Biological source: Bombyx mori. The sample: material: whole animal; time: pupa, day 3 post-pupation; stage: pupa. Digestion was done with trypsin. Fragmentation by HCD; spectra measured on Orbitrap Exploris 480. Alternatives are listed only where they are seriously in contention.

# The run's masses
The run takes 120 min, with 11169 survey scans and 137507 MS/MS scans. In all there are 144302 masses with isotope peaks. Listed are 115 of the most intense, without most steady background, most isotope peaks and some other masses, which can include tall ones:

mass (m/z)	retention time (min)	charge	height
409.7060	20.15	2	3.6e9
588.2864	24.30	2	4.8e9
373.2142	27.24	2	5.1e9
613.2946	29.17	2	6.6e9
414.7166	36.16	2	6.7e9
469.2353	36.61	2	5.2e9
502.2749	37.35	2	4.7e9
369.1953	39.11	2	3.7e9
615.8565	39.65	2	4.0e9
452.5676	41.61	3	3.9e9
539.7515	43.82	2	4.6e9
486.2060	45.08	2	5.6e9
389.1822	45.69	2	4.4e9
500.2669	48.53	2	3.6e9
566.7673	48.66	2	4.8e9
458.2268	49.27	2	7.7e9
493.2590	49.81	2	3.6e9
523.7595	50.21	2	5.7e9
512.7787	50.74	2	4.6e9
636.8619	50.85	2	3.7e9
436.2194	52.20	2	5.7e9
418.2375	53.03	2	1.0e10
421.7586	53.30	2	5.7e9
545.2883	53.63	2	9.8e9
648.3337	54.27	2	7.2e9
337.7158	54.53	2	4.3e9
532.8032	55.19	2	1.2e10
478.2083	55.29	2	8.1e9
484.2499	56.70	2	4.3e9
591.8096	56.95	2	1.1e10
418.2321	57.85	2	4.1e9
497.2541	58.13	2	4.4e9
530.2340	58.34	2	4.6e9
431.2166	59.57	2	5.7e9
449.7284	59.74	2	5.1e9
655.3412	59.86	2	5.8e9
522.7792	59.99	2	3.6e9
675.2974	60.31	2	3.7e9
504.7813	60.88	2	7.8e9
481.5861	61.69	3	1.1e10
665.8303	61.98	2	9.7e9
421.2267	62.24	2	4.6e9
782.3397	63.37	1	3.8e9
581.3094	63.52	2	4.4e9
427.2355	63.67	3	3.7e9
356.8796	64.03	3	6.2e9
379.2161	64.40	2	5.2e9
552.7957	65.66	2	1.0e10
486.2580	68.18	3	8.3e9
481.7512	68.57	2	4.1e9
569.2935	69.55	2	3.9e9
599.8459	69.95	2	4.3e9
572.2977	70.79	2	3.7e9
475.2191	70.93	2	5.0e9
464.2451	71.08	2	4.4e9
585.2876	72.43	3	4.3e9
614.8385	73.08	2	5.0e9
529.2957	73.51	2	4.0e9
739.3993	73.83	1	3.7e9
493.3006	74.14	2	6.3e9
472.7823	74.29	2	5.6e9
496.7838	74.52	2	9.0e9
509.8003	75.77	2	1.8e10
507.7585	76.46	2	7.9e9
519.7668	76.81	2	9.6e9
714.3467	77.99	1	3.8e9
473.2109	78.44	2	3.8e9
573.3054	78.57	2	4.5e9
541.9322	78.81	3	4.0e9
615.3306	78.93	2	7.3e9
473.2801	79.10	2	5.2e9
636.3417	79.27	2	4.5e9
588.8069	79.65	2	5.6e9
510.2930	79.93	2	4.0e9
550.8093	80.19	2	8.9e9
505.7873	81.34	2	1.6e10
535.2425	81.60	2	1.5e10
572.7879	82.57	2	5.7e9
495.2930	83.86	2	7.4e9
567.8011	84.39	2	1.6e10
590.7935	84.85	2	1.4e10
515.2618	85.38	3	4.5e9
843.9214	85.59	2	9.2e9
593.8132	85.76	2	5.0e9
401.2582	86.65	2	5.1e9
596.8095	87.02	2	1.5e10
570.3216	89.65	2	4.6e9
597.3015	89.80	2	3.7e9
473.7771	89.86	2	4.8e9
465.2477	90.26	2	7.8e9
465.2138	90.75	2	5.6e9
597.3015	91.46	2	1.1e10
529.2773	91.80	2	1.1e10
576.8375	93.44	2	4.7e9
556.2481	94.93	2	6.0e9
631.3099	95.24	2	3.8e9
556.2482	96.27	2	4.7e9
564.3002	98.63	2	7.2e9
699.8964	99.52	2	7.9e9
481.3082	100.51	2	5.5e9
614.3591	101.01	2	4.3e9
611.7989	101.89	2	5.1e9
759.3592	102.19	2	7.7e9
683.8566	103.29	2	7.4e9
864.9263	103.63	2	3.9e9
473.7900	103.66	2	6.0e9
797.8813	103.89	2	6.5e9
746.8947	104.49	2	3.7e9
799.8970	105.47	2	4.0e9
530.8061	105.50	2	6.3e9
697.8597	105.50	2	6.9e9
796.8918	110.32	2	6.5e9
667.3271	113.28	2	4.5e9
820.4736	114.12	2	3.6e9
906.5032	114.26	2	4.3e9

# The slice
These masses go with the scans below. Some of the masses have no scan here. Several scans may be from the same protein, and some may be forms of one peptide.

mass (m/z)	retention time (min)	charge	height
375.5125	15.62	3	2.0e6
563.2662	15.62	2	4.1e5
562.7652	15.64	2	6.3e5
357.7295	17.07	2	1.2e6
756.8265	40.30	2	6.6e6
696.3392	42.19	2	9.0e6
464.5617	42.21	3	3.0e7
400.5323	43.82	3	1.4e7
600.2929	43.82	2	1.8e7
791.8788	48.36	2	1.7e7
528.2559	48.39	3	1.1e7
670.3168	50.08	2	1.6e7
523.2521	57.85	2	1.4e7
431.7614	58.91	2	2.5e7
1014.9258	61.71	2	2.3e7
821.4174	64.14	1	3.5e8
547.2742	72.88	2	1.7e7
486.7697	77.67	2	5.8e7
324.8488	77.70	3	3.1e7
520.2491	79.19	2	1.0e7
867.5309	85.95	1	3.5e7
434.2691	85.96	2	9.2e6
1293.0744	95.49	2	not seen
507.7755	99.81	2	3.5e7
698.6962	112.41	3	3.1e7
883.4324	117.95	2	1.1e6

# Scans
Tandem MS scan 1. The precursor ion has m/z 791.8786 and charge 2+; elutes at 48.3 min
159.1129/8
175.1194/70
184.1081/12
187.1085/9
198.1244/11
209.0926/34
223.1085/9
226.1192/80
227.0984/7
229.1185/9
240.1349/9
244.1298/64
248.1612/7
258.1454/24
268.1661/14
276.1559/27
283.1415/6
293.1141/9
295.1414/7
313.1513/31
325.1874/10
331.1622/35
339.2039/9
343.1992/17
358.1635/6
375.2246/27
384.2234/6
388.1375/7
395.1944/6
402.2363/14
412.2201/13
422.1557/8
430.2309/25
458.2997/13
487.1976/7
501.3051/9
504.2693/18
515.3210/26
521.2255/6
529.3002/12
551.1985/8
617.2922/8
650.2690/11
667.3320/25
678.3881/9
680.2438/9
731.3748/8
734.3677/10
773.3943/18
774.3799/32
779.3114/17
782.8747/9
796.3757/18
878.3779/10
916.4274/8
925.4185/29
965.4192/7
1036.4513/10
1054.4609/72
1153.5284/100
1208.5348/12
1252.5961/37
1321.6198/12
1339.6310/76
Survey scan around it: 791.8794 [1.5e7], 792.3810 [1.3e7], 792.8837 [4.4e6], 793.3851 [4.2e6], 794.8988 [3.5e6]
Marked peaks: internal SV-28 = 159.11 | internal SV = 187.11 | b2-18 = 226.12 | internal VE = 229.12 | b2 = 244.13 | y2-18 = 258.15 | y2 = 276.16 | internal EY = 293.11 | b3-18 = 313.15 | b3 = 331.16 | internal VEE = 358.16 | y3 = 375.22 | internal EEE = 388.14 | a4 = 402.24 | b4-18 = 412.22 | internal EEY = 422.16 | b4 = 430.23 | a5 = 501.31 | y4 = 504.27 | internal EYEV = 521.23 | b5 = 529.30 | internal EEEY = 551.20 | y5 = 667.33 | y12(2+) = 734.37 | prec-18(2+) = 782.87 | y6 = 796.38 | b8 = 916.43 | y7 = 925.42 | y8-18 = 1036.45 | y8 = 1054.46 | y9 = 1153.53 | b10 = 1208.53 | y10 = 1252.60 | y11-18 = 1321.62 | y11 = 1339.63
Call: DKSVVEEEYEVEK
Confidence: 99%

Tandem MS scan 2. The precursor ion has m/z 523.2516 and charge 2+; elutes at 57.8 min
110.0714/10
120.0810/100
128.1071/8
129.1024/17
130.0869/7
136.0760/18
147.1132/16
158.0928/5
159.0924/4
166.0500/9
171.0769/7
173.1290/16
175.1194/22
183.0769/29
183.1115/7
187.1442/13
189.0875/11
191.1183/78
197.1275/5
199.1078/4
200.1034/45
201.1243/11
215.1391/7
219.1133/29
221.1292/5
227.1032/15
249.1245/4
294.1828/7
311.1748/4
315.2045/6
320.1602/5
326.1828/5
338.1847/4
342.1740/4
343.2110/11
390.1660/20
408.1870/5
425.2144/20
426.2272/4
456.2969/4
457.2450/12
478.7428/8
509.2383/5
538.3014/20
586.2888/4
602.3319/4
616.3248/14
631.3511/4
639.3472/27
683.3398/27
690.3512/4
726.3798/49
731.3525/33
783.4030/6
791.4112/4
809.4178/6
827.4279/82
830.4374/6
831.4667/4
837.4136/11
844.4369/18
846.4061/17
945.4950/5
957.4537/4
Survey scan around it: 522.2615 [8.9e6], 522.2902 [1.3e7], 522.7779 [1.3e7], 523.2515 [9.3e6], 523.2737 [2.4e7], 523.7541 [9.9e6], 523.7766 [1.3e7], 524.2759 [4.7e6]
Marked peaks: imm F = 120.08 | y1-18 = 129.10 | y1-17 = 130.09 | imm Y = 136.08 | y1 = 147.11 | b2-17 = 183.08 | b2 = 200.10 | y2 = 294.18 | y5(2+) = 342.17 | internal YPE = 390.17 | y3 = 457.25 | y4 = 586.29 | y5 = 683.34 | y6 = 846.41
Call: AQYPEYFK
Confidence: 95%

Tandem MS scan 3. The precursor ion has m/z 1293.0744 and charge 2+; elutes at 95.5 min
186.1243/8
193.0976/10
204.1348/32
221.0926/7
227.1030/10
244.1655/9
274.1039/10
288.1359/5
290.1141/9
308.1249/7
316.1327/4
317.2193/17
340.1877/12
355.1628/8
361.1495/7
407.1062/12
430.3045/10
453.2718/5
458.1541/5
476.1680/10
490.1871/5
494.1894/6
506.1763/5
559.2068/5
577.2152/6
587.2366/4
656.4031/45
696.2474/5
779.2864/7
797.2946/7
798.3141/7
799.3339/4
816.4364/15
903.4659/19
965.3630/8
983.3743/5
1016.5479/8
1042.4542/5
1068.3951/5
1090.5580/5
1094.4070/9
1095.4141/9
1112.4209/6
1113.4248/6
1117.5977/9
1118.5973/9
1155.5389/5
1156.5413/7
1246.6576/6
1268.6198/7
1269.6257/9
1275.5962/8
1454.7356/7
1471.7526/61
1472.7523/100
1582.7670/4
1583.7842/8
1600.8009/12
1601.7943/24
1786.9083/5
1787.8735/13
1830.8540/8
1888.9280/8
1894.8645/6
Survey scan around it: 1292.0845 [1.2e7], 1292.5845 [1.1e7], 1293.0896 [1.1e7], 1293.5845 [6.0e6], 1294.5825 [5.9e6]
Marked peaks: y2-18 = 186.12 | a2 = 193.10 | y2 = 204.13 | b2 = 221.09 | internal EP = 227.10 | internal SAD = 274.10 | internal TW = 288.14 | b3-18 = 290.11 | b3 = 308.12 | internal WE = 316.13 | y3 = 317.22 | internal PEL = 340.19 | b4-18 = 361.15 | y4 = 430.30 | internal PELI = 453.27 | b5 = 494.19 | y6 = 656.40 | b7 = 696.25 | b8-18 = 779.29 | b8 = 797.29 | y7 = 816.44 | y8 = 903.47 | b9-18 = 965.36 | b9 = 983.37 | y9 = 1016.55 | b10-18 = 1094.41 | b10-18+i = 1095.41 | b10 = 1112.42 | b10+i = 1113.42 | y10 = 1117.60 | y10+i = 1118.60 | y11 = 1246.66 | y13-18 = 1454.74 | y13 = 1472.75 | y14-18 = 1583.78 | y14 = 1601.79 | y15 = 1787.87 | y16 = 1888.93
Call: GYSADSDTWEPEQ(deam)TLSC(cam)PELIGK at M+1
Confidence: 90%

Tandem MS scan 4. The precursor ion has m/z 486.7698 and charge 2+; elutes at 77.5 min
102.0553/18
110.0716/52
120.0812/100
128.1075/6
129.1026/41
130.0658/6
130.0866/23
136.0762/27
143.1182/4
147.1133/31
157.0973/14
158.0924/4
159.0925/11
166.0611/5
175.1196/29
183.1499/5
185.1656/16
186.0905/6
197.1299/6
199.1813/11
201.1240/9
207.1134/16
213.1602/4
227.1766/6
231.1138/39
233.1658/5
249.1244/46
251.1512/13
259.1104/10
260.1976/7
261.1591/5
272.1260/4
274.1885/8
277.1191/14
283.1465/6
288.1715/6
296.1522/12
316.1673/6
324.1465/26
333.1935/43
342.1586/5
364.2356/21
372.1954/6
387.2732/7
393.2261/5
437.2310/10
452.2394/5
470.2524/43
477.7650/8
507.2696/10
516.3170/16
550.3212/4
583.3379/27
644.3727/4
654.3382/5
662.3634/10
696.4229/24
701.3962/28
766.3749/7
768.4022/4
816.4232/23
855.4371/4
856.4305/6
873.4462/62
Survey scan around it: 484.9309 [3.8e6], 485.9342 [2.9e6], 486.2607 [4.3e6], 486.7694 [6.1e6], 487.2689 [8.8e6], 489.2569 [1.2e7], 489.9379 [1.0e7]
Marked peaks: a1 = 102.06 | imm H = 110.07 | imm F = 120.08 | y1-18 = 129.10 | y1-17 = 130.09 | y1 = 147.11 | imm W = 159.09 | internal LI-28 = 199.18 | internal LI = 227.18 | internal FL-28 = 233.17 | a2 = 249.12 | internal IH = 251.15 | b2-18 = 259.11 | internal FL = 261.16 | b2 = 277.12 | internal HW-28 = 296.15 | y2-17 = 316.17 | internal HW = 324.15 | y2 = 333.19 | internal LIH = 364.24 | b3-18 = 372.20 | internal IHW = 437.23 | y3-18 = 452.24 | y3 = 470.25 | prec-18(2+) = 477.77 | y4 = 583.34 | y5 = 696.42
Call: EFLIHWK
Confidence: 99%

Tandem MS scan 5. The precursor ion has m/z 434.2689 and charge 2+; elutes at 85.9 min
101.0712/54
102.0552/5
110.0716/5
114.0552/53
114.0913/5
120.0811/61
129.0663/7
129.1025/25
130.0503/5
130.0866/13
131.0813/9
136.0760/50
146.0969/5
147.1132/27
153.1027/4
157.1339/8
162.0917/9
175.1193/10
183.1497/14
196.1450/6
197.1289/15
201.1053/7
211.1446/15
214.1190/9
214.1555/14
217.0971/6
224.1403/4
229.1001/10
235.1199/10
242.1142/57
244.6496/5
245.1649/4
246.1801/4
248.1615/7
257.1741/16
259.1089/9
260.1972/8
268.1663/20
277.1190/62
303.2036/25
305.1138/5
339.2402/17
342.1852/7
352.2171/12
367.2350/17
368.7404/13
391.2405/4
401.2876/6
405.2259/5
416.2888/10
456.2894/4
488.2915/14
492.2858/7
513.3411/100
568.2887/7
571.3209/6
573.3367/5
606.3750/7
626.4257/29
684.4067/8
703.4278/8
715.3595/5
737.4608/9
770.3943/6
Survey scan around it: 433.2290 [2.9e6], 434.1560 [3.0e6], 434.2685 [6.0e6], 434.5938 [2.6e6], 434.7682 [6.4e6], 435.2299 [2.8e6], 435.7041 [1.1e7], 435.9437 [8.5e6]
Marked peaks: imm Q = 101.07 | b1 = 114.06 | y1-18 = 129.10 | y1-17 = 130.09 | y1 = 147.11 | a2 = 214.12 | b2 = 242.11 | y2 = 246.18 | y5(2+) = 257.17 | internal PLG = 268.17 | y3 = 303.20 | internal PLGV = 367.24 | y4 = 416.29 | y5 = 513.34 | y6 = 626.43 | y7-17 = 737.46
Call: (ac)-AQIPLGVK
Confidence: 99%

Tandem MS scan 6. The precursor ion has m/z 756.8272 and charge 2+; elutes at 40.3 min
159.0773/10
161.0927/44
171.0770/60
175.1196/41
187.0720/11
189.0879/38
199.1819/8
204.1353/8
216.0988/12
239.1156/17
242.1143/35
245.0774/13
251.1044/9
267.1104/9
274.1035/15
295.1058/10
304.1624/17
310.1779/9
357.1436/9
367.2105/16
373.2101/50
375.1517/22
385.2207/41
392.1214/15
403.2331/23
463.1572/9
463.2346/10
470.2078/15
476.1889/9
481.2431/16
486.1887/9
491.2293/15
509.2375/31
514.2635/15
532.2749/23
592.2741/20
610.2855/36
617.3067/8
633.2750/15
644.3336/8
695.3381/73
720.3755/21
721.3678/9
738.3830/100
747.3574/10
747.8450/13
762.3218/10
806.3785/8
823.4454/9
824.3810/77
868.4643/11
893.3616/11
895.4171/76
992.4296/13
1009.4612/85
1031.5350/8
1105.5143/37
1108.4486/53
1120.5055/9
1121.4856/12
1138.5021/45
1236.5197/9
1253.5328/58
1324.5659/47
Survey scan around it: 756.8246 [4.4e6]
Marked peaks: internal SA = 159.08 | a2 = 161.09 | b2-18 = 171.08 | y1 = 175.12 | internal AD = 187.07 | b2 = 189.09 | b3-18 = 242.11 | internal DE = 245.08 | internal SAD = 274.10 | y2 = 304.16 | b4-18 = 357.14 | b4 = 375.15 | y3-18 = 385.22 | y3 = 403.23 | b5-18 = 486.19 | y4-18 = 514.26 | y4 = 532.27 | y5 = 695.34 | y6 = 824.38 | y7 = 895.42 | y8-17 = 992.43 | y8 = 1009.46 | y9-17 = 1121.49 | y9 = 1138.50 | y10 = 1253.53 | y11 = 1324.57
Call: TSADENAEYEVER
Confidence: 99%

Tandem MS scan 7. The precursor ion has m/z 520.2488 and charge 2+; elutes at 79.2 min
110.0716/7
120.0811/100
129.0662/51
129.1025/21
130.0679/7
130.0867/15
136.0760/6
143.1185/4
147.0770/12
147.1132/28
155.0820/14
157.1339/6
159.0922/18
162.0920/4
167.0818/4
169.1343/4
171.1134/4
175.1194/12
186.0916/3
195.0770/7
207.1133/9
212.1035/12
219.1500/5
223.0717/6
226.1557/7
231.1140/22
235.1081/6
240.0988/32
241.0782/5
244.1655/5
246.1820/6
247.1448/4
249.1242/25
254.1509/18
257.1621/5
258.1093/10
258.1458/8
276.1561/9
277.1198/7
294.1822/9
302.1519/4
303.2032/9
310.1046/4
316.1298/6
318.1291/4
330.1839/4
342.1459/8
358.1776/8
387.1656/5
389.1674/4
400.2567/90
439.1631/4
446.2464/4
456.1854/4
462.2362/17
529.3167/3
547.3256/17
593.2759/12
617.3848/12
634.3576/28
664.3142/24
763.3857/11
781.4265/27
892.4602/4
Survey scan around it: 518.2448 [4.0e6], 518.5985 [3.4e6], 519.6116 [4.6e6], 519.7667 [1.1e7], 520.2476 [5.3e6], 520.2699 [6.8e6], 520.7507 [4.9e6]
Marked peaks: imm F = 120.08 | y1-18 = 129.10 | y1-17 = 130.09 | y1 = 147.11 | imm W = 159.09 | a2 = 249.12 | y2-18 = 258.15 | y2 = 276.16 | b2 = 277.12 | internal VAM = 302.15 | b3-18 = 358.18 | internal AMW = 389.17 | y3 = 462.24 | y4 = 593.28 | y5 = 664.31 | y6 = 763.39
Call: EFVAMWEK
Confidence: 99%
Likely also present: EQFSFPGVK (2+), giving y2 = 246.18 | b2 = 258.11 | y3 = 303.20 | y4 = 400.26 | y5 = 547.33 | y6 = 634.36 | y7 = 781.43

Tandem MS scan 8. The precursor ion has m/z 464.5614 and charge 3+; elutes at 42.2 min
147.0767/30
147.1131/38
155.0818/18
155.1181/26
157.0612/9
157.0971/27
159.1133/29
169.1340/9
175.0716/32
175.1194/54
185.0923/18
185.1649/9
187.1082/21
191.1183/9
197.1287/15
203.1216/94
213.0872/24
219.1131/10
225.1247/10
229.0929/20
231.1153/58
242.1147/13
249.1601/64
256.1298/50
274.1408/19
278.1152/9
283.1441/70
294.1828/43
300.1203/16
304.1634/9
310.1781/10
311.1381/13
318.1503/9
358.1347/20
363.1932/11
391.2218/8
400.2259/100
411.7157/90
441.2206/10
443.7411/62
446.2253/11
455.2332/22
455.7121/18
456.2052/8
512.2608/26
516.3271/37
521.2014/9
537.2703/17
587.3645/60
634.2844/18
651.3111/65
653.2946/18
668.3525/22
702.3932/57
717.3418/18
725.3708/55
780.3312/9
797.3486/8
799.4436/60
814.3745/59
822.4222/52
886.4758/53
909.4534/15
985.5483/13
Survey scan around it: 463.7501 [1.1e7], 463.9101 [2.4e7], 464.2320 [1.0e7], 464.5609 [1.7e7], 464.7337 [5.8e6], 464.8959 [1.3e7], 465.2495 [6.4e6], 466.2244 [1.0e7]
Marked peaks: y1 = 175.12 | internal SPG = 242.11 | a2 = 283.14 | y2 = 304.16 | b2 = 311.14 | y7(2+) = 363.19 | y8(2+) = 411.72 | y3 = 441.22 | y9-18(2+) = 446.23 | y9(2+) = 455.23 | y4 = 512.26 | y6-17 = 651.31 | y6 = 668.35 | y7 = 725.37 | y8 = 822.42 | y9 = 909.45
Call: YFATSPGGVAHER
Confidence: 99%

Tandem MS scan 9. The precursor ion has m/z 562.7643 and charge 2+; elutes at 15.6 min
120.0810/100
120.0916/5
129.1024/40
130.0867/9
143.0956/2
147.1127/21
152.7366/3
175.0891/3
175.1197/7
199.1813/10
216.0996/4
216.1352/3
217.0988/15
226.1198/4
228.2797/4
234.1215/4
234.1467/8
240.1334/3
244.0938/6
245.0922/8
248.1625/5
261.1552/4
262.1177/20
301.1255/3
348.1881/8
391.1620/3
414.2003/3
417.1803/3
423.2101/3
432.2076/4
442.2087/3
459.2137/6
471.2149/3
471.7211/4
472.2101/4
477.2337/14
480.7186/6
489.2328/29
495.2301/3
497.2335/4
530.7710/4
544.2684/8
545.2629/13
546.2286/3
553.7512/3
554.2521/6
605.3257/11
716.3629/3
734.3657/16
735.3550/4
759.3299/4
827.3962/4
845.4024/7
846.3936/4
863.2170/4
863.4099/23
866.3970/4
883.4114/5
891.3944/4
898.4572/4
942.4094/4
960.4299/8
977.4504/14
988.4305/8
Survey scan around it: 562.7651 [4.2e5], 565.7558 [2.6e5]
Marked peaks: imm F = 120.08 | y1-18 = 129.10 | y1-17 = 130.09 | y1 = 147.11 | internal NE-28 = 216.10 | y2-18 = 216.14 | a2 = 234.12 | y2 = 234.15 | internal NE = 244.09 | b2-17 = 245.09 | b2 = 262.12 | y3 = 348.19 | b3 = 391.16 | y7-18(2+) = 423.21 | y7(2+) = 432.21 | y4-18 = 459.21 | y4 = 477.23 | y8-17(2+) = 480.72 | y8(2+) = 489.23 | prec-18(2+) = 553.75 | prec-17(2+) = 554.25 | y5 = 605.33 | y6-18 = 716.36 | y6 = 734.37 | b6-18 = 759.33 | y7-18 = 845.40 | y7-17 = 846.39 | y7 = 863.41 | b7 = 891.39 | y8-17 = 960.43 | y8 = 977.45
Call: FNEEKENSK
Confidence: 99%

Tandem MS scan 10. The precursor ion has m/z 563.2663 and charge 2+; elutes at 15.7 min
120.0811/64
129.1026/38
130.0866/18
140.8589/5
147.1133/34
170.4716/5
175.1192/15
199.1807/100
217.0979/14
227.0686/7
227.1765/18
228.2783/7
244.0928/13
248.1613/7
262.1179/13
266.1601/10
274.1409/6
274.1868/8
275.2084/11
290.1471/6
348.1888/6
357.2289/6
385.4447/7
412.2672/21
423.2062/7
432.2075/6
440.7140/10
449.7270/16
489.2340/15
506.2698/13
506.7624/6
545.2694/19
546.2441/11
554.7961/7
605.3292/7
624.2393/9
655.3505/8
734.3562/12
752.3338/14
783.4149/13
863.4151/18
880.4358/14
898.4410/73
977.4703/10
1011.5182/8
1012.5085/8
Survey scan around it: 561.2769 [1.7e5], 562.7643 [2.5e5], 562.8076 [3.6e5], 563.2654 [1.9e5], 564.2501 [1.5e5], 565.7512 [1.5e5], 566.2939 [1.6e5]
Marked peaks: imm F = 120.08 | y1-18 = 129.10 | y1-17 = 130.09 | y1 = 147.11 | b2 = 262.12 | y3 = 348.19 | y7-18(2+) = 423.21 | y7(2+) = 432.21 | y8(2+) = 489.23 | y5 = 605.33 | y6 = 734.36 | y7 = 863.42 | y8 = 977.47
Call: FNEEKENSK at M+1
Confidence: 99%

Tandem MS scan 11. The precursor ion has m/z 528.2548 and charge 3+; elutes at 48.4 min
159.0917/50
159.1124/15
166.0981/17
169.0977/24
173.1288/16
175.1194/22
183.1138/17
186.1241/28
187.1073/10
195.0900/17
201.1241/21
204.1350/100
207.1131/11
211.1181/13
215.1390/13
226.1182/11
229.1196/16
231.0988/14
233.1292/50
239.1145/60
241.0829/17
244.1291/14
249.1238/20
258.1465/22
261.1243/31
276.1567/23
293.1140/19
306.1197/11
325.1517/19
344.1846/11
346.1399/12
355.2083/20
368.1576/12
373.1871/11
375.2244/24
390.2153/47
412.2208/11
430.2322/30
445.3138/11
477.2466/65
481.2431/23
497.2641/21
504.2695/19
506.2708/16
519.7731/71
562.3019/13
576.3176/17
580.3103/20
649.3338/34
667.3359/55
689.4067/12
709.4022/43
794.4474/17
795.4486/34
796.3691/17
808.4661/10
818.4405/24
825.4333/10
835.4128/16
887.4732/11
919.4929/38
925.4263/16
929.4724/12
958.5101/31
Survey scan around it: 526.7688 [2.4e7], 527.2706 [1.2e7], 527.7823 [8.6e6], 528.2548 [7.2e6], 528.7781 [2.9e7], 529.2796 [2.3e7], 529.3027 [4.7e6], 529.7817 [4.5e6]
Same neutral mass as scan 1, in a different charge state and at about the same time. The peaks in common include scan 1's b2, b4, y2, y3, y4, y5, y6 and y7.
Marked peaks: b2-18 = 226.12 | b2 = 244.13 | y2-18 = 258.15 | y2 = 276.16 | y3 = 375.22 | b4-18 = 412.22 | b4 = 430.23 | y4 = 504.27 | y5-18 = 649.33 | y5 = 667.34 | y6 = 796.37 | y7 = 925.43
Call: DKSVVEEEYEVEK
Confidence: 99%

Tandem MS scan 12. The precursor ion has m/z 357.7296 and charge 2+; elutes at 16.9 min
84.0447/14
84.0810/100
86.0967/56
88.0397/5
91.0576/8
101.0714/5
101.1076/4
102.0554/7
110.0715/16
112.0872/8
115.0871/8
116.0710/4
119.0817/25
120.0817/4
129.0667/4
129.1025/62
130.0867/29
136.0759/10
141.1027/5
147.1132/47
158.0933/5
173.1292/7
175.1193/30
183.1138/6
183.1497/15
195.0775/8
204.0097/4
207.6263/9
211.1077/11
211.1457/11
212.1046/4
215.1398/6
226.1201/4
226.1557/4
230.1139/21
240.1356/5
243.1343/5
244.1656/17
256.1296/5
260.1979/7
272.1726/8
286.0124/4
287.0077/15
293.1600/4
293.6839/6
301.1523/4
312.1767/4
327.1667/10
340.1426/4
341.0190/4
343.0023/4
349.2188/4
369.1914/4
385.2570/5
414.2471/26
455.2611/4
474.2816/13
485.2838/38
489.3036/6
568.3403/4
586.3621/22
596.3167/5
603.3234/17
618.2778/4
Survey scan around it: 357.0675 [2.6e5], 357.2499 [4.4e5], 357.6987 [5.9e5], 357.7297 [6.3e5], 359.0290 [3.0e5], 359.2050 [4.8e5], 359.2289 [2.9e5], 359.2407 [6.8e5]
Marked peaks: imm K-17 = 84.08 | imm L/I = 86.10 | a1 = 101.11 | y1-18 = 129.10 | y1-17 = 130.09 | y1 = 147.11 | internal SAA-18 = 212.10 | b2 = 226.16 | internal SAA = 230.11 | internal PSA = 256.13 | y2 = 260.20 | y6(2+) = 293.68 | internal PSAA = 327.17 | prec-17(2+) = 349.22 | b5 = 455.26 | y5 = 489.30 | b6 = 568.34 | y6 = 586.36
Call: KPSAALK
Confidence: 75%

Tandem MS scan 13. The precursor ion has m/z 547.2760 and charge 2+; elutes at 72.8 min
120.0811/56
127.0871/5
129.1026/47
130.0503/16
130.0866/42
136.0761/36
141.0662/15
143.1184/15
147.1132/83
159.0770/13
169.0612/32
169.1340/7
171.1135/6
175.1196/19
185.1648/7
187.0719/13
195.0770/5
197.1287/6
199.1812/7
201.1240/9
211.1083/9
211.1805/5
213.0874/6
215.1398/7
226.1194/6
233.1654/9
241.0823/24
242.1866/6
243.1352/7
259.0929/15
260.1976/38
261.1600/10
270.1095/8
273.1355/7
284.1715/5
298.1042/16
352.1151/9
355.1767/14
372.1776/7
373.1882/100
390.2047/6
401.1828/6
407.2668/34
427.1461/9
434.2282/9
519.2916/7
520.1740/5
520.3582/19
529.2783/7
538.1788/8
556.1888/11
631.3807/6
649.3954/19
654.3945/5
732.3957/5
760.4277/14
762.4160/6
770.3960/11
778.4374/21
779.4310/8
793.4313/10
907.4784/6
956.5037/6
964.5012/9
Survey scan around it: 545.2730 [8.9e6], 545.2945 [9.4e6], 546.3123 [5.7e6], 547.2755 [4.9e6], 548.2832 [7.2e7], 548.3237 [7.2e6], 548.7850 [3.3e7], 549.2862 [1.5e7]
Marked peaks: imm F = 120.08 | y1-18 = 129.10 | y1-17 = 130.09 | y1 = 147.11 | a2 = 159.08 | b2-18 = 169.06 | b2 = 187.07 | internal EL-28 = 215.14 | internal LF-28 = 233.17 | internal EE-18 = 241.08 | y2-18 = 242.19 | internal EL = 243.14 | internal EE = 259.09 | y2 = 260.20 | internal LF = 261.16 | b3-18 = 298.10 | internal EEL = 372.18 | internal ELF = 390.20 | y3 = 407.27 | b4-18 = 427.15 | b5-18 = 556.19 | y5-18 = 631.38 | y5 = 649.40 | y6-18 = 760.43 | y6 = 778.44 | y7 = 907.48 | y8 = 964.50
Call: EGEEELFLK
Confidence: 99%

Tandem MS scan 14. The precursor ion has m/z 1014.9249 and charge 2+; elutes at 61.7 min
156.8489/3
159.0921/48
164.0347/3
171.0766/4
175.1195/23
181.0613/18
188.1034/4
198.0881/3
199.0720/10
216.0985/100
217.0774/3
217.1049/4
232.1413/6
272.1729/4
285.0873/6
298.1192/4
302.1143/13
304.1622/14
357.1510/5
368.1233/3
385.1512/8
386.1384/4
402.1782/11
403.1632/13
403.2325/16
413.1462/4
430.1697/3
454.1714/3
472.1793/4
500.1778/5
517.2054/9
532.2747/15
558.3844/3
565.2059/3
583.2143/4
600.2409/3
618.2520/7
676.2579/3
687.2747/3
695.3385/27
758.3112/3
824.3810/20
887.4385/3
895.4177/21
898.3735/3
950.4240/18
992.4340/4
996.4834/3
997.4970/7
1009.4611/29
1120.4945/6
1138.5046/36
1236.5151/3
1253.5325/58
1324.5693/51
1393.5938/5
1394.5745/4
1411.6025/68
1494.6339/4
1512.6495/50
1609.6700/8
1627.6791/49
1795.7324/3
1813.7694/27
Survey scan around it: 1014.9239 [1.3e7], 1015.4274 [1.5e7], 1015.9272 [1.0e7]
Compared with scan 6, the neutral mass is about 516.20 Da heavier. The peaks in common include scan 6's y4, y5, y6, y7, y8, y9, y10 and y11.
Marked peaks: imm W = 159.09 | y1 = 175.12 | a2 = 188.10 | b2-18 = 198.09 | b2-17 = 199.07 | b2 = 216.10 | internal WD = 302.11 | y2 = 304.16 | b3-17 = 385.15 | b3 = 402.18 | internal WDT = 403.16 | y3 = 403.23 | b4-17 = 500.18 | b4 = 517.21 | y4 = 532.27 | b5-18 = 600.24 | b5 = 618.25 | b6-18 = 687.27 | y5 = 695.34 | b7-18 = 758.31 | y6 = 824.38 | y7 = 895.42 | y15-18(2+) = 898.37 | y8-17 = 992.43 | y8 = 1009.46 | y9-18 = 1120.49 | y9 = 1138.50 | y10-17 = 1236.52 | y10 = 1253.53 | y11 = 1324.57 | y12-18 = 1393.59 | y12-17 = 1394.57 | y12 = 1411.60 | y13-18 = 1494.63 | y13 = 1512.65 | y14-18 = 1609.67 | y14 = 1627.68 | y15-18 = 1795.73 | y15 = 1813.77
Call: SQWDTSADENAEYEVER
Confidence: 99%

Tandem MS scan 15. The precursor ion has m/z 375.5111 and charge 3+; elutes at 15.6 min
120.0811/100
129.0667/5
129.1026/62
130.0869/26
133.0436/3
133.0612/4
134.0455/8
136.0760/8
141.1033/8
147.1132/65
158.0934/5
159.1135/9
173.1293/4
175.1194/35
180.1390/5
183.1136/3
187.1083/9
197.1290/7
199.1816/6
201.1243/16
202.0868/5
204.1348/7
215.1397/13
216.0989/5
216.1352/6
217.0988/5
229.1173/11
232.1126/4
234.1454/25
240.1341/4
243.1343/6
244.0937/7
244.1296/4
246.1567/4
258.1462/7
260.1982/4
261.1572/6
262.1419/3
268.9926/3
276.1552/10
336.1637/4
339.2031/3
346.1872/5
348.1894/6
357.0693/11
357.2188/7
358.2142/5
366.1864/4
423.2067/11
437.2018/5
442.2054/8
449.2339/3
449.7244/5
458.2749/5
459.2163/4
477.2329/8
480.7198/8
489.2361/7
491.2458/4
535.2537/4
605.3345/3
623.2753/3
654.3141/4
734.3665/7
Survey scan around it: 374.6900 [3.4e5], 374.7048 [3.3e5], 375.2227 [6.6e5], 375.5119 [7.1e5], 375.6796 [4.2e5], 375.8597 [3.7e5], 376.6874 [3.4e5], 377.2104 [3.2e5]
The same neutral mass as scan 9, in a different charge state and at about the same time. The peaks in common include that scan's y1, y2, y3, y4, y5, y6 and y8(2+).
Marked peaks: imm F = 120.08 | y1-18 = 129.10 | y1-17 = 130.09 | y1 = 147.11 | internal NE-28 = 216.10 | y2-18 = 216.14 | y2 = 234.15 | internal EK-18 = 240.13 | internal NE = 244.09 | internal EK = 258.15 | y3 = 348.19 | y7-18(2+) = 423.21 | y4-18 = 459.22 | y4 = 477.23 | y8-17(2+) = 480.72 | y8(2+) = 489.24 | y5 = 605.33 | y6 = 734.37
Call: FNEEKENSK
Confidence: 99%

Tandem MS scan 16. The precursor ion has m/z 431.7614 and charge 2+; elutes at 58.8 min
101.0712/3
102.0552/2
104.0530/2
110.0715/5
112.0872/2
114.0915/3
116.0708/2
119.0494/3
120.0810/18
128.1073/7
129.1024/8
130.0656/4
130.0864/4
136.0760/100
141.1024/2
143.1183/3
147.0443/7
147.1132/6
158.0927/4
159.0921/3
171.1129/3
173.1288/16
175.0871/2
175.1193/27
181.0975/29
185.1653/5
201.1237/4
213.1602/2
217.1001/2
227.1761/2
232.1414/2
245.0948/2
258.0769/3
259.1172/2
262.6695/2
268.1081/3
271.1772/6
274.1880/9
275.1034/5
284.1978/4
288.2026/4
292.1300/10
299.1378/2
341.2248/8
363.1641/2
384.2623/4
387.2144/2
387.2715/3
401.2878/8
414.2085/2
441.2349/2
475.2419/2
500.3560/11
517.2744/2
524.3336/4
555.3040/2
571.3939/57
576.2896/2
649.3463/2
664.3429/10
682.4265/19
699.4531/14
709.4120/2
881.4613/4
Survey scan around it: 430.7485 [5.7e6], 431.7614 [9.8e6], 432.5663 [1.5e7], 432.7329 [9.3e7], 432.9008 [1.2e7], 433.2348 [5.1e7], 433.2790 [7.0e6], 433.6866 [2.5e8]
Marked peaks: imm Q = 101.07 | imm R-17 = 112.09 | imm Y = 136.08 | internal AV-28 = 143.12 | y1-17 = 158.09 | internal AV = 171.11 | y1 = 175.12 | internal VL-28 = 185.17 | internal VL = 213.16 | internal LL = 227.18 | y2-17 = 271.18 | b2-17 = 275.10 | internal AVL = 284.20 | y2 = 288.20 | b2 = 292.13 | b3 = 363.16 | y3-17 = 384.26 | y3 = 401.29 | y4 = 500.36 | y5 = 571.39 | y6-17 = 682.43 | y6 = 699.45
Call: YQAVLLR
Confidence: 99%

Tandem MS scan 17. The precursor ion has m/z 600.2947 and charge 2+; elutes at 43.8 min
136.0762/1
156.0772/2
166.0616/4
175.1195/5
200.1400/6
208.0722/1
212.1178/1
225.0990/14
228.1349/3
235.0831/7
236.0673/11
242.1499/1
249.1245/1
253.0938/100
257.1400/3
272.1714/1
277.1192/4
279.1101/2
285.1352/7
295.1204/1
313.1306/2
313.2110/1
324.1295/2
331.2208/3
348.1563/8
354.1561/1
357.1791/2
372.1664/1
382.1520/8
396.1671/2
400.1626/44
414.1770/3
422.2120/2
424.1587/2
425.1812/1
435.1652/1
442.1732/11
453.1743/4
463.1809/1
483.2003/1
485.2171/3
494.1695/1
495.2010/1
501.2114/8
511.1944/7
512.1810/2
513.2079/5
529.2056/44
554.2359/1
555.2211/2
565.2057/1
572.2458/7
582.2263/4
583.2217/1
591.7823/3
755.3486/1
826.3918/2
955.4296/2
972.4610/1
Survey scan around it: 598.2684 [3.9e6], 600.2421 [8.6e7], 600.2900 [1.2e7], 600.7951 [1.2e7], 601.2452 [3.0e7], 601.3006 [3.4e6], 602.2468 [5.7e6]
Marked peaks: imm Y = 136.08 | y1 = 175.12 | a2 = 200.14 | b2 = 228.13 | y2-18 = 313.21 | y2 = 331.22 | b3 = 357.18 | y6(2+) = 422.21 | prec-17(2+) = 591.78 | y5-17 = 755.35 | y6-17 = 826.39 | y7-17 = 955.43 | y7 = 972.46
Call: NLEAYYDRR
Confidence: 90%

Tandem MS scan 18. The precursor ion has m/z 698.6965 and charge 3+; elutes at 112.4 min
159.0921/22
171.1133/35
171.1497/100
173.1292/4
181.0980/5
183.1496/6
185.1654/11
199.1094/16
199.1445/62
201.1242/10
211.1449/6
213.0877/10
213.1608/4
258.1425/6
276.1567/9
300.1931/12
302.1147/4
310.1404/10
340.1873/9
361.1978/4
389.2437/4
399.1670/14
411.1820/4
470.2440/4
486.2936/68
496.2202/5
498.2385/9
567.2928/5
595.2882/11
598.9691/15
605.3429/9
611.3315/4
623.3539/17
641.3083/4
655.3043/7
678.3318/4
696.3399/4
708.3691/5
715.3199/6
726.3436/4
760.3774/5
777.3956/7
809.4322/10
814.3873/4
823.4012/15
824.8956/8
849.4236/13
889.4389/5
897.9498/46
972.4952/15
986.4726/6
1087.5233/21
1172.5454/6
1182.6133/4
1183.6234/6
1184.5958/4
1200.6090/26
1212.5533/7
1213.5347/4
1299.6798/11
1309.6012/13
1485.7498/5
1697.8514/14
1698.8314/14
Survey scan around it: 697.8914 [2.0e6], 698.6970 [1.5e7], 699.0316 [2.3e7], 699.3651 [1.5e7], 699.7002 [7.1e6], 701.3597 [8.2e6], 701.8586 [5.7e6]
Marked peaks: imm W = 159.09 | internal TP-28 = 171.11 | a2 = 171.15 | internal VT-28 = 173.13 | internal TP-18 = 181.10 | internal PL-28 = 183.15 | internal VL-28 = 185.17 | internal TP = 199.11 | b2 = 199.14 | internal VT = 201.12 | internal PL = 211.14 | internal PD = 213.09 | internal VL = 213.16 | y2-18 = 258.14 | y2 = 276.16 | b3 = 300.19 | internal DW = 302.11 | internal PPD = 310.14 | internal PLE = 340.19 | y3 = 389.24 | internal PDW = 399.17 | y4 = 486.29 | internal PPDW = 496.22 | internal PDWV = 498.24 | internal PPDWV = 595.29 | y14(3+) = 598.97 | y5-18 = 605.34 | y5 = 623.35 | internal PDWVLD = 726.34 | b7-18 = 777.40 | y6 = 809.43 | y13(2+) = 849.42 | y14-17(2+) = 889.44 | y14(2+) = 897.95 | y7 = 972.50 | y8 = 1087.52 | y9 = 1200.61 | y10 = 1299.68 | y11 = 1485.75 | y13 = 1697.85
Call: VVTPPDWVLDYWHPLEK
Confidence: 99%

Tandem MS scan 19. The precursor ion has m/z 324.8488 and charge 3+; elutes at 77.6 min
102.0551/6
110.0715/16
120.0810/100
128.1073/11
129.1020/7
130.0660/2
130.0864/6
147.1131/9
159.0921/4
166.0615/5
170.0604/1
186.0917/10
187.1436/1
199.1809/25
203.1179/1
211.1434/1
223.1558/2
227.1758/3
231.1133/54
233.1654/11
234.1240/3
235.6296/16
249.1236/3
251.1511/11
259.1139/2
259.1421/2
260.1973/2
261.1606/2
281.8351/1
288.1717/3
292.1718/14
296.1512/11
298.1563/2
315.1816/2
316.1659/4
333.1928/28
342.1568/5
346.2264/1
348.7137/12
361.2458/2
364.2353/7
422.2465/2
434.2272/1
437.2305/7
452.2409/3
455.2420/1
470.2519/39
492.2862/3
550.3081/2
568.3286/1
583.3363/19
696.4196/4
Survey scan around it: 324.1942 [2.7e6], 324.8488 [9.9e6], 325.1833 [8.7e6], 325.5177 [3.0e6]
Same neutral mass as scan 4, at another charge and at about the same time. Recurring here: that scan's y1, y2, y3, y4 and y5.
Marked peaks: a1 = 102.06 | imm H = 110.07 | imm F = 120.08 | y1-18 = 129.10 | y1-17 = 130.09 | y1 = 147.11 | imm W = 159.09 | internal LI-28 = 199.18 | internal IH-28 = 223.16 | internal LI = 227.18 | internal FL-28 = 233.17 | y3(2+) = 235.63 | a2 = 249.12 | internal IH = 251.15 | internal FL = 261.16 | y6(3+) = 281.84 | y4(2+) = 292.17 | y2-18 = 315.18 | y2-17 = 316.17 | y2 = 333.19 | y5(2+) = 348.71 | internal LIH = 364.24 | y6(2+) = 422.25 | internal IHW = 437.23 | y3-18 = 452.24 | y3 = 470.25 | y4 = 583.34 | y5 = 696.42
Call: EFLIHWK
Confidence: 99%

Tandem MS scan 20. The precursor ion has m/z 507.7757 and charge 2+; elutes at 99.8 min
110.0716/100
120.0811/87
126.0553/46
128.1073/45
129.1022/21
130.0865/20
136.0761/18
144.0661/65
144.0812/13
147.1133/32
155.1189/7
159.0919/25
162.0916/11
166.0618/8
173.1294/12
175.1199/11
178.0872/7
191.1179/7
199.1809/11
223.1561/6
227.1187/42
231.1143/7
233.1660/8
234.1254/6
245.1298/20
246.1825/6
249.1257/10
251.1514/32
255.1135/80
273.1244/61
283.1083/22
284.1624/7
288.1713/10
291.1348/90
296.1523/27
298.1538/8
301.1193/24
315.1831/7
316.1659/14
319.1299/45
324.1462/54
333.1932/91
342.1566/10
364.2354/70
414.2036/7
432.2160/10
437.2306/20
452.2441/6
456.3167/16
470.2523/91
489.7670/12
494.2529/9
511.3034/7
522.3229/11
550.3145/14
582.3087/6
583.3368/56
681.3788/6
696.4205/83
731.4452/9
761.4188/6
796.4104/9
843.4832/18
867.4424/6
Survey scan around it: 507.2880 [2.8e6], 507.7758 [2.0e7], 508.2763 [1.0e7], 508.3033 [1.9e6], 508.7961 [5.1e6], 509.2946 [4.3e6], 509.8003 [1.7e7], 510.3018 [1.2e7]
Against scan 4, this peptide measures about 42.01 Da heavier. Recurring here: that scan's y1, y2, y3, y4 and y5. Moved by the same mass: that scan's b2 to 319.13.
Marked peaks: imm H = 110.07 | imm F = 120.08 | y1-18 = 129.10 | y1-17 = 130.09 | a1 = 144.07 | y1 = 147.11 | imm W = 159.09 | internal IH-28 = 223.16 | internal IH = 251.15 | a2 = 291.13 | internal HW-28 = 296.15 | b2-18 = 301.12 | y2-18 = 315.18 | y2-17 = 316.17 | b2 = 319.13 | internal HW = 324.15 | y2 = 333.19 | internal LIH = 364.24 | b3-18 = 414.20 | b3 = 432.22 | internal IHW = 437.23 | y3-18 = 452.24 | y3 = 470.25 | internal FLIH = 511.30 | internal LIHW = 550.31 | y4 = 583.34 | y5 = 696.42 | y6 = 843.48
Call: (ac)-EFLIHWK
Confidence: 80%

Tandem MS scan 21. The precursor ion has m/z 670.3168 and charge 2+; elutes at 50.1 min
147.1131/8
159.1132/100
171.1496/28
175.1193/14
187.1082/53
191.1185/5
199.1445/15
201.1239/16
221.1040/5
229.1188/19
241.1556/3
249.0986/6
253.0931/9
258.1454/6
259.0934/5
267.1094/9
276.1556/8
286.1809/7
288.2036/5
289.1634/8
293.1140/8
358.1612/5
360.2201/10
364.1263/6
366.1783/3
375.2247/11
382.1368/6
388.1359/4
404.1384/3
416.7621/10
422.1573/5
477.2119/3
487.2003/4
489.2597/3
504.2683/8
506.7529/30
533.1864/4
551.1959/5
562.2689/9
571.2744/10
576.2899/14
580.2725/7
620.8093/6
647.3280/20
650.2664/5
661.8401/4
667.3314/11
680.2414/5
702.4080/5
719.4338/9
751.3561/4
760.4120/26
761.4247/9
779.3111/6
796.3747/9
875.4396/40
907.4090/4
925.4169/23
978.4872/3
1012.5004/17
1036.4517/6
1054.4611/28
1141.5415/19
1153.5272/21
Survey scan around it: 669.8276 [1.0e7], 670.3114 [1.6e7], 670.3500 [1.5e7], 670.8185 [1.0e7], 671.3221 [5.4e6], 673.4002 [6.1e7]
Relative to scan 11, the neutral mass is about 243.12 Da lighter. Recurring here: that scan's y2, y3, y4, y5, y6 and y7. Shifted by that mass: scan 11's b4 to 187.11 (b2 here).
Marked peaks: y1 = 147.11 | a2 = 159.11 | b2 = 187.11 | y2-18 = 258.15 | y2 = 276.16 | internal VEE = 358.16 | y3 = 375.22 | internal EEE = 388.14 | internal EEY = 422.16 | y4 = 504.27 | internal EEEY = 551.20 | y5 = 667.33 | y6 = 796.37 | y7-18 = 907.41 | y7 = 925.42 | y8-18 = 1036.45 | y8 = 1054.46 | y9 = 1153.53
Call: SVVEEEYEVEK
Confidence: 99%
Likely also present: VVEHDLASWQR (2+), giving y1 = 175.12 | b2 = 199.14 | y3 = 489.26 | y4 = 576.29 | b5 = 580.27 | y5 = 647.33 | y6 = 760.41 | y7 = 875.44 | y8 = 1012.50 | y9 = 1141.54

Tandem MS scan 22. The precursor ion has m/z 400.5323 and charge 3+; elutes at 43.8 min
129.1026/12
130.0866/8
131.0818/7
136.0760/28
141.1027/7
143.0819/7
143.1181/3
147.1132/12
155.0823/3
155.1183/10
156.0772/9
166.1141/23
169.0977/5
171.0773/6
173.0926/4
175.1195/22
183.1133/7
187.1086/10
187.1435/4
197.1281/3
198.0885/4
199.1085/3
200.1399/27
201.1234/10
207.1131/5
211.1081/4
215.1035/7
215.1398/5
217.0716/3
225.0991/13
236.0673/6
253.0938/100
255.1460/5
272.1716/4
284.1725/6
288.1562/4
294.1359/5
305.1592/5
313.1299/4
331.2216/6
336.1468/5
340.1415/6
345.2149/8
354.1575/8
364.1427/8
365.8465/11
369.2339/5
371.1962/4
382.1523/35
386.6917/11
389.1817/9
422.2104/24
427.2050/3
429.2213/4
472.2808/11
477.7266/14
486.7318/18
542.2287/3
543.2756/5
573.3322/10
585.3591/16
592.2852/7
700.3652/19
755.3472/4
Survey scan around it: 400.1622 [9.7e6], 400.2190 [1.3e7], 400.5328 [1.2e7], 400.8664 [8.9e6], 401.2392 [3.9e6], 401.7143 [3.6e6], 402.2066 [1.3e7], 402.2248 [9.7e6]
The same neutral mass as scan 17, in a different charge state and at about the same time. Shared peaks include scan 17's y1, y2 and y6(2+).
Marked peaks: imm Y = 136.08 | y2(2+) = 166.11 | y1 = 175.12 | a2 = 200.14 | b2-17 = 211.11 | y4(2+) = 305.16 | y2 = 331.22 | y5(2+) = 386.69 | y6(2+) = 422.21 | y3-17 = 429.22 | y7-18(2+) = 477.73 | y7(2+) = 486.73 | y8(2+) = 543.28 | y4-17 = 592.29 | y5-17 = 755.35
Call: NLEAYYDRR
Confidence: 99%

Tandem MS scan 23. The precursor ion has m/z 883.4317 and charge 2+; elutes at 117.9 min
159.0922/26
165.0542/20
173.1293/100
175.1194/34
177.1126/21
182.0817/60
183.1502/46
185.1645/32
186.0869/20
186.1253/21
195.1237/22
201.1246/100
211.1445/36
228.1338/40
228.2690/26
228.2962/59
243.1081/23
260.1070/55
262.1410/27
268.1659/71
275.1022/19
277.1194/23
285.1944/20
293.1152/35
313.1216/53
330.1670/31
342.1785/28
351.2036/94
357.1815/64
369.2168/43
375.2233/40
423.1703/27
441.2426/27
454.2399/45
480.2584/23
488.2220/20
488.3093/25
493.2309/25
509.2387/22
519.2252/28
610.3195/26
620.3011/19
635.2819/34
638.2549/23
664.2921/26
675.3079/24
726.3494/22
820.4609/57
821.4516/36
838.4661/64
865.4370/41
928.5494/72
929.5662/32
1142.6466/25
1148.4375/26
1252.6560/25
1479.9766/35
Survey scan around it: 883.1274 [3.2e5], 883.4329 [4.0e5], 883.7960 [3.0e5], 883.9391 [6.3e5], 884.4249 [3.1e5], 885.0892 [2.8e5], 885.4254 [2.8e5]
Marked peaks: no ion series assigned
Call: no confident match

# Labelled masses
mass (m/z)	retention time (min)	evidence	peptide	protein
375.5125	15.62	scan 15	FNEEKENSK	Chromo domain-containing protein (U3U9V0)
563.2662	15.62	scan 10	FNEEKENSK at M+1	Chromo domain-containing protein (U3U9V0)
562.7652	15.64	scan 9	FNEEKENSK	Chromo domain-containing protein (U3U9V0)
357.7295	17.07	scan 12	KPSAALK (uncertain)	Chromo domain-containing protein (U3U9V0), if the peptide is right
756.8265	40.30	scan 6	TSADENAEYEVER	Chromo domain-containing protein (U3U9V0)
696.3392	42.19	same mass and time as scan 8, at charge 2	YFATSPGGVAHER	NADH dehydrogenase [ubiquinone] 1 beta subcomplex subunit 9 (A0A8R2AIN8)
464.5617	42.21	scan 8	YFATSPGGVAHER	NADH dehydrogenase [ubiquinone] 1 beta subcomplex subunit 9 (A0A8R2AIN8)
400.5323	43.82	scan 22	NLEAYYDRR	NADH dehydrogenase [ubiquinone] 1 beta subcomplex subunit 9 (A0A8R2AIN8)
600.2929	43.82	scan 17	NLEAYYDRR	NADH dehydrogenase [ubiquinone] 1 beta subcomplex subunit 9 (A0A8R2AIN8)
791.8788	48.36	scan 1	DKSVVEEEYEVEK	Chromo domain-containing protein (U3U9V0)
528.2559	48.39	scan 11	DKSVVEEEYEVEK	Chromo domain-containing protein (U3U9V0)
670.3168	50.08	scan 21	SVVEEEYEVEK	Chromo domain-containing protein (U3U9V0)
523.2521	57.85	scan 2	AQYPEYFK	NADH dehydrogenase [ubiquinone] 1 beta subcomplex subunit 9 (A0A8R2AIN8)
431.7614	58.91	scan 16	YQAVLLR	NADH dehydrogenase [ubiquinone] 1 beta subcomplex subunit 9 (A0A8R2AIN8)
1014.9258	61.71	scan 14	SQWDTSADENAEYEVER	Chromo domain-containing protein (U3U9V0)
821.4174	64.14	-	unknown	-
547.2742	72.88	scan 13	EGEEELFLK	NADH dehydrogenase [ubiquinone] 1 beta subcomplex subunit 9 (A0A8R2AIN8)
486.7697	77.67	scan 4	EFLIHWK	Chromo domain-containing protein (U3U9V0)
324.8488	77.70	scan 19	EFLIHWK	Chromo domain-containing protein (U3U9V0)
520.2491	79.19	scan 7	EFVAMWEK	NADH dehydrogenase [ubiquinone] 1 beta subcomplex subunit 9 (A0A8R2AIN8)
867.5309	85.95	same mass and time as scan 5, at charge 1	(ac)-AQIPLGVK	NADH dehydrogenase [ubiquinone] 1 beta subcomplex subunit 9 (A0A8R2AIN8)
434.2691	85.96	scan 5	(ac)-AQIPLGVK	NADH dehydrogenase [ubiquinone] 1 beta subcomplex subunit 9 (A0A8R2AIN8)
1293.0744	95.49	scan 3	GYSADSDTWEPEQ(deam)TLSC(cam)PELIGK at M+1	Chromo domain-containing protein (U3U9V0)
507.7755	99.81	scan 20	(ac)-EFLIHWK (uncertain)	Chromo domain-containing protein (U3U9V0), if the peptide is right
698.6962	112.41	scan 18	VVTPPDWVLDYWHPLEK	NADH dehydrogenase [ubiquinone] 1 beta subcomplex subunit 9 (A0A8R2AIN8)
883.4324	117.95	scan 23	unknown	-

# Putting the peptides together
- Scans 1, 3, 4, 6, 9, 10, 11, 14, 15, 19 and 21: 7 peptides of Chromo domain-containing protein (101740470, U3U9V0). These scans cover residues 74-86, 105-136, 165-181 and 194-200 of its 276 residues. Scans 12 and 20 may belong here too.
- Scans 2, 5, 7, 8, 13, 16, 17, 18 and 22: 8 peptides of NADH dehydrogenase [ubiquinone] 1 beta subcomplex subunit 9 (101739528, A0A8R2AIN8). These scans cover residues 2-9, 25-33, 38-44, 65-73, 80-117 and 125-132 of its 144 residues.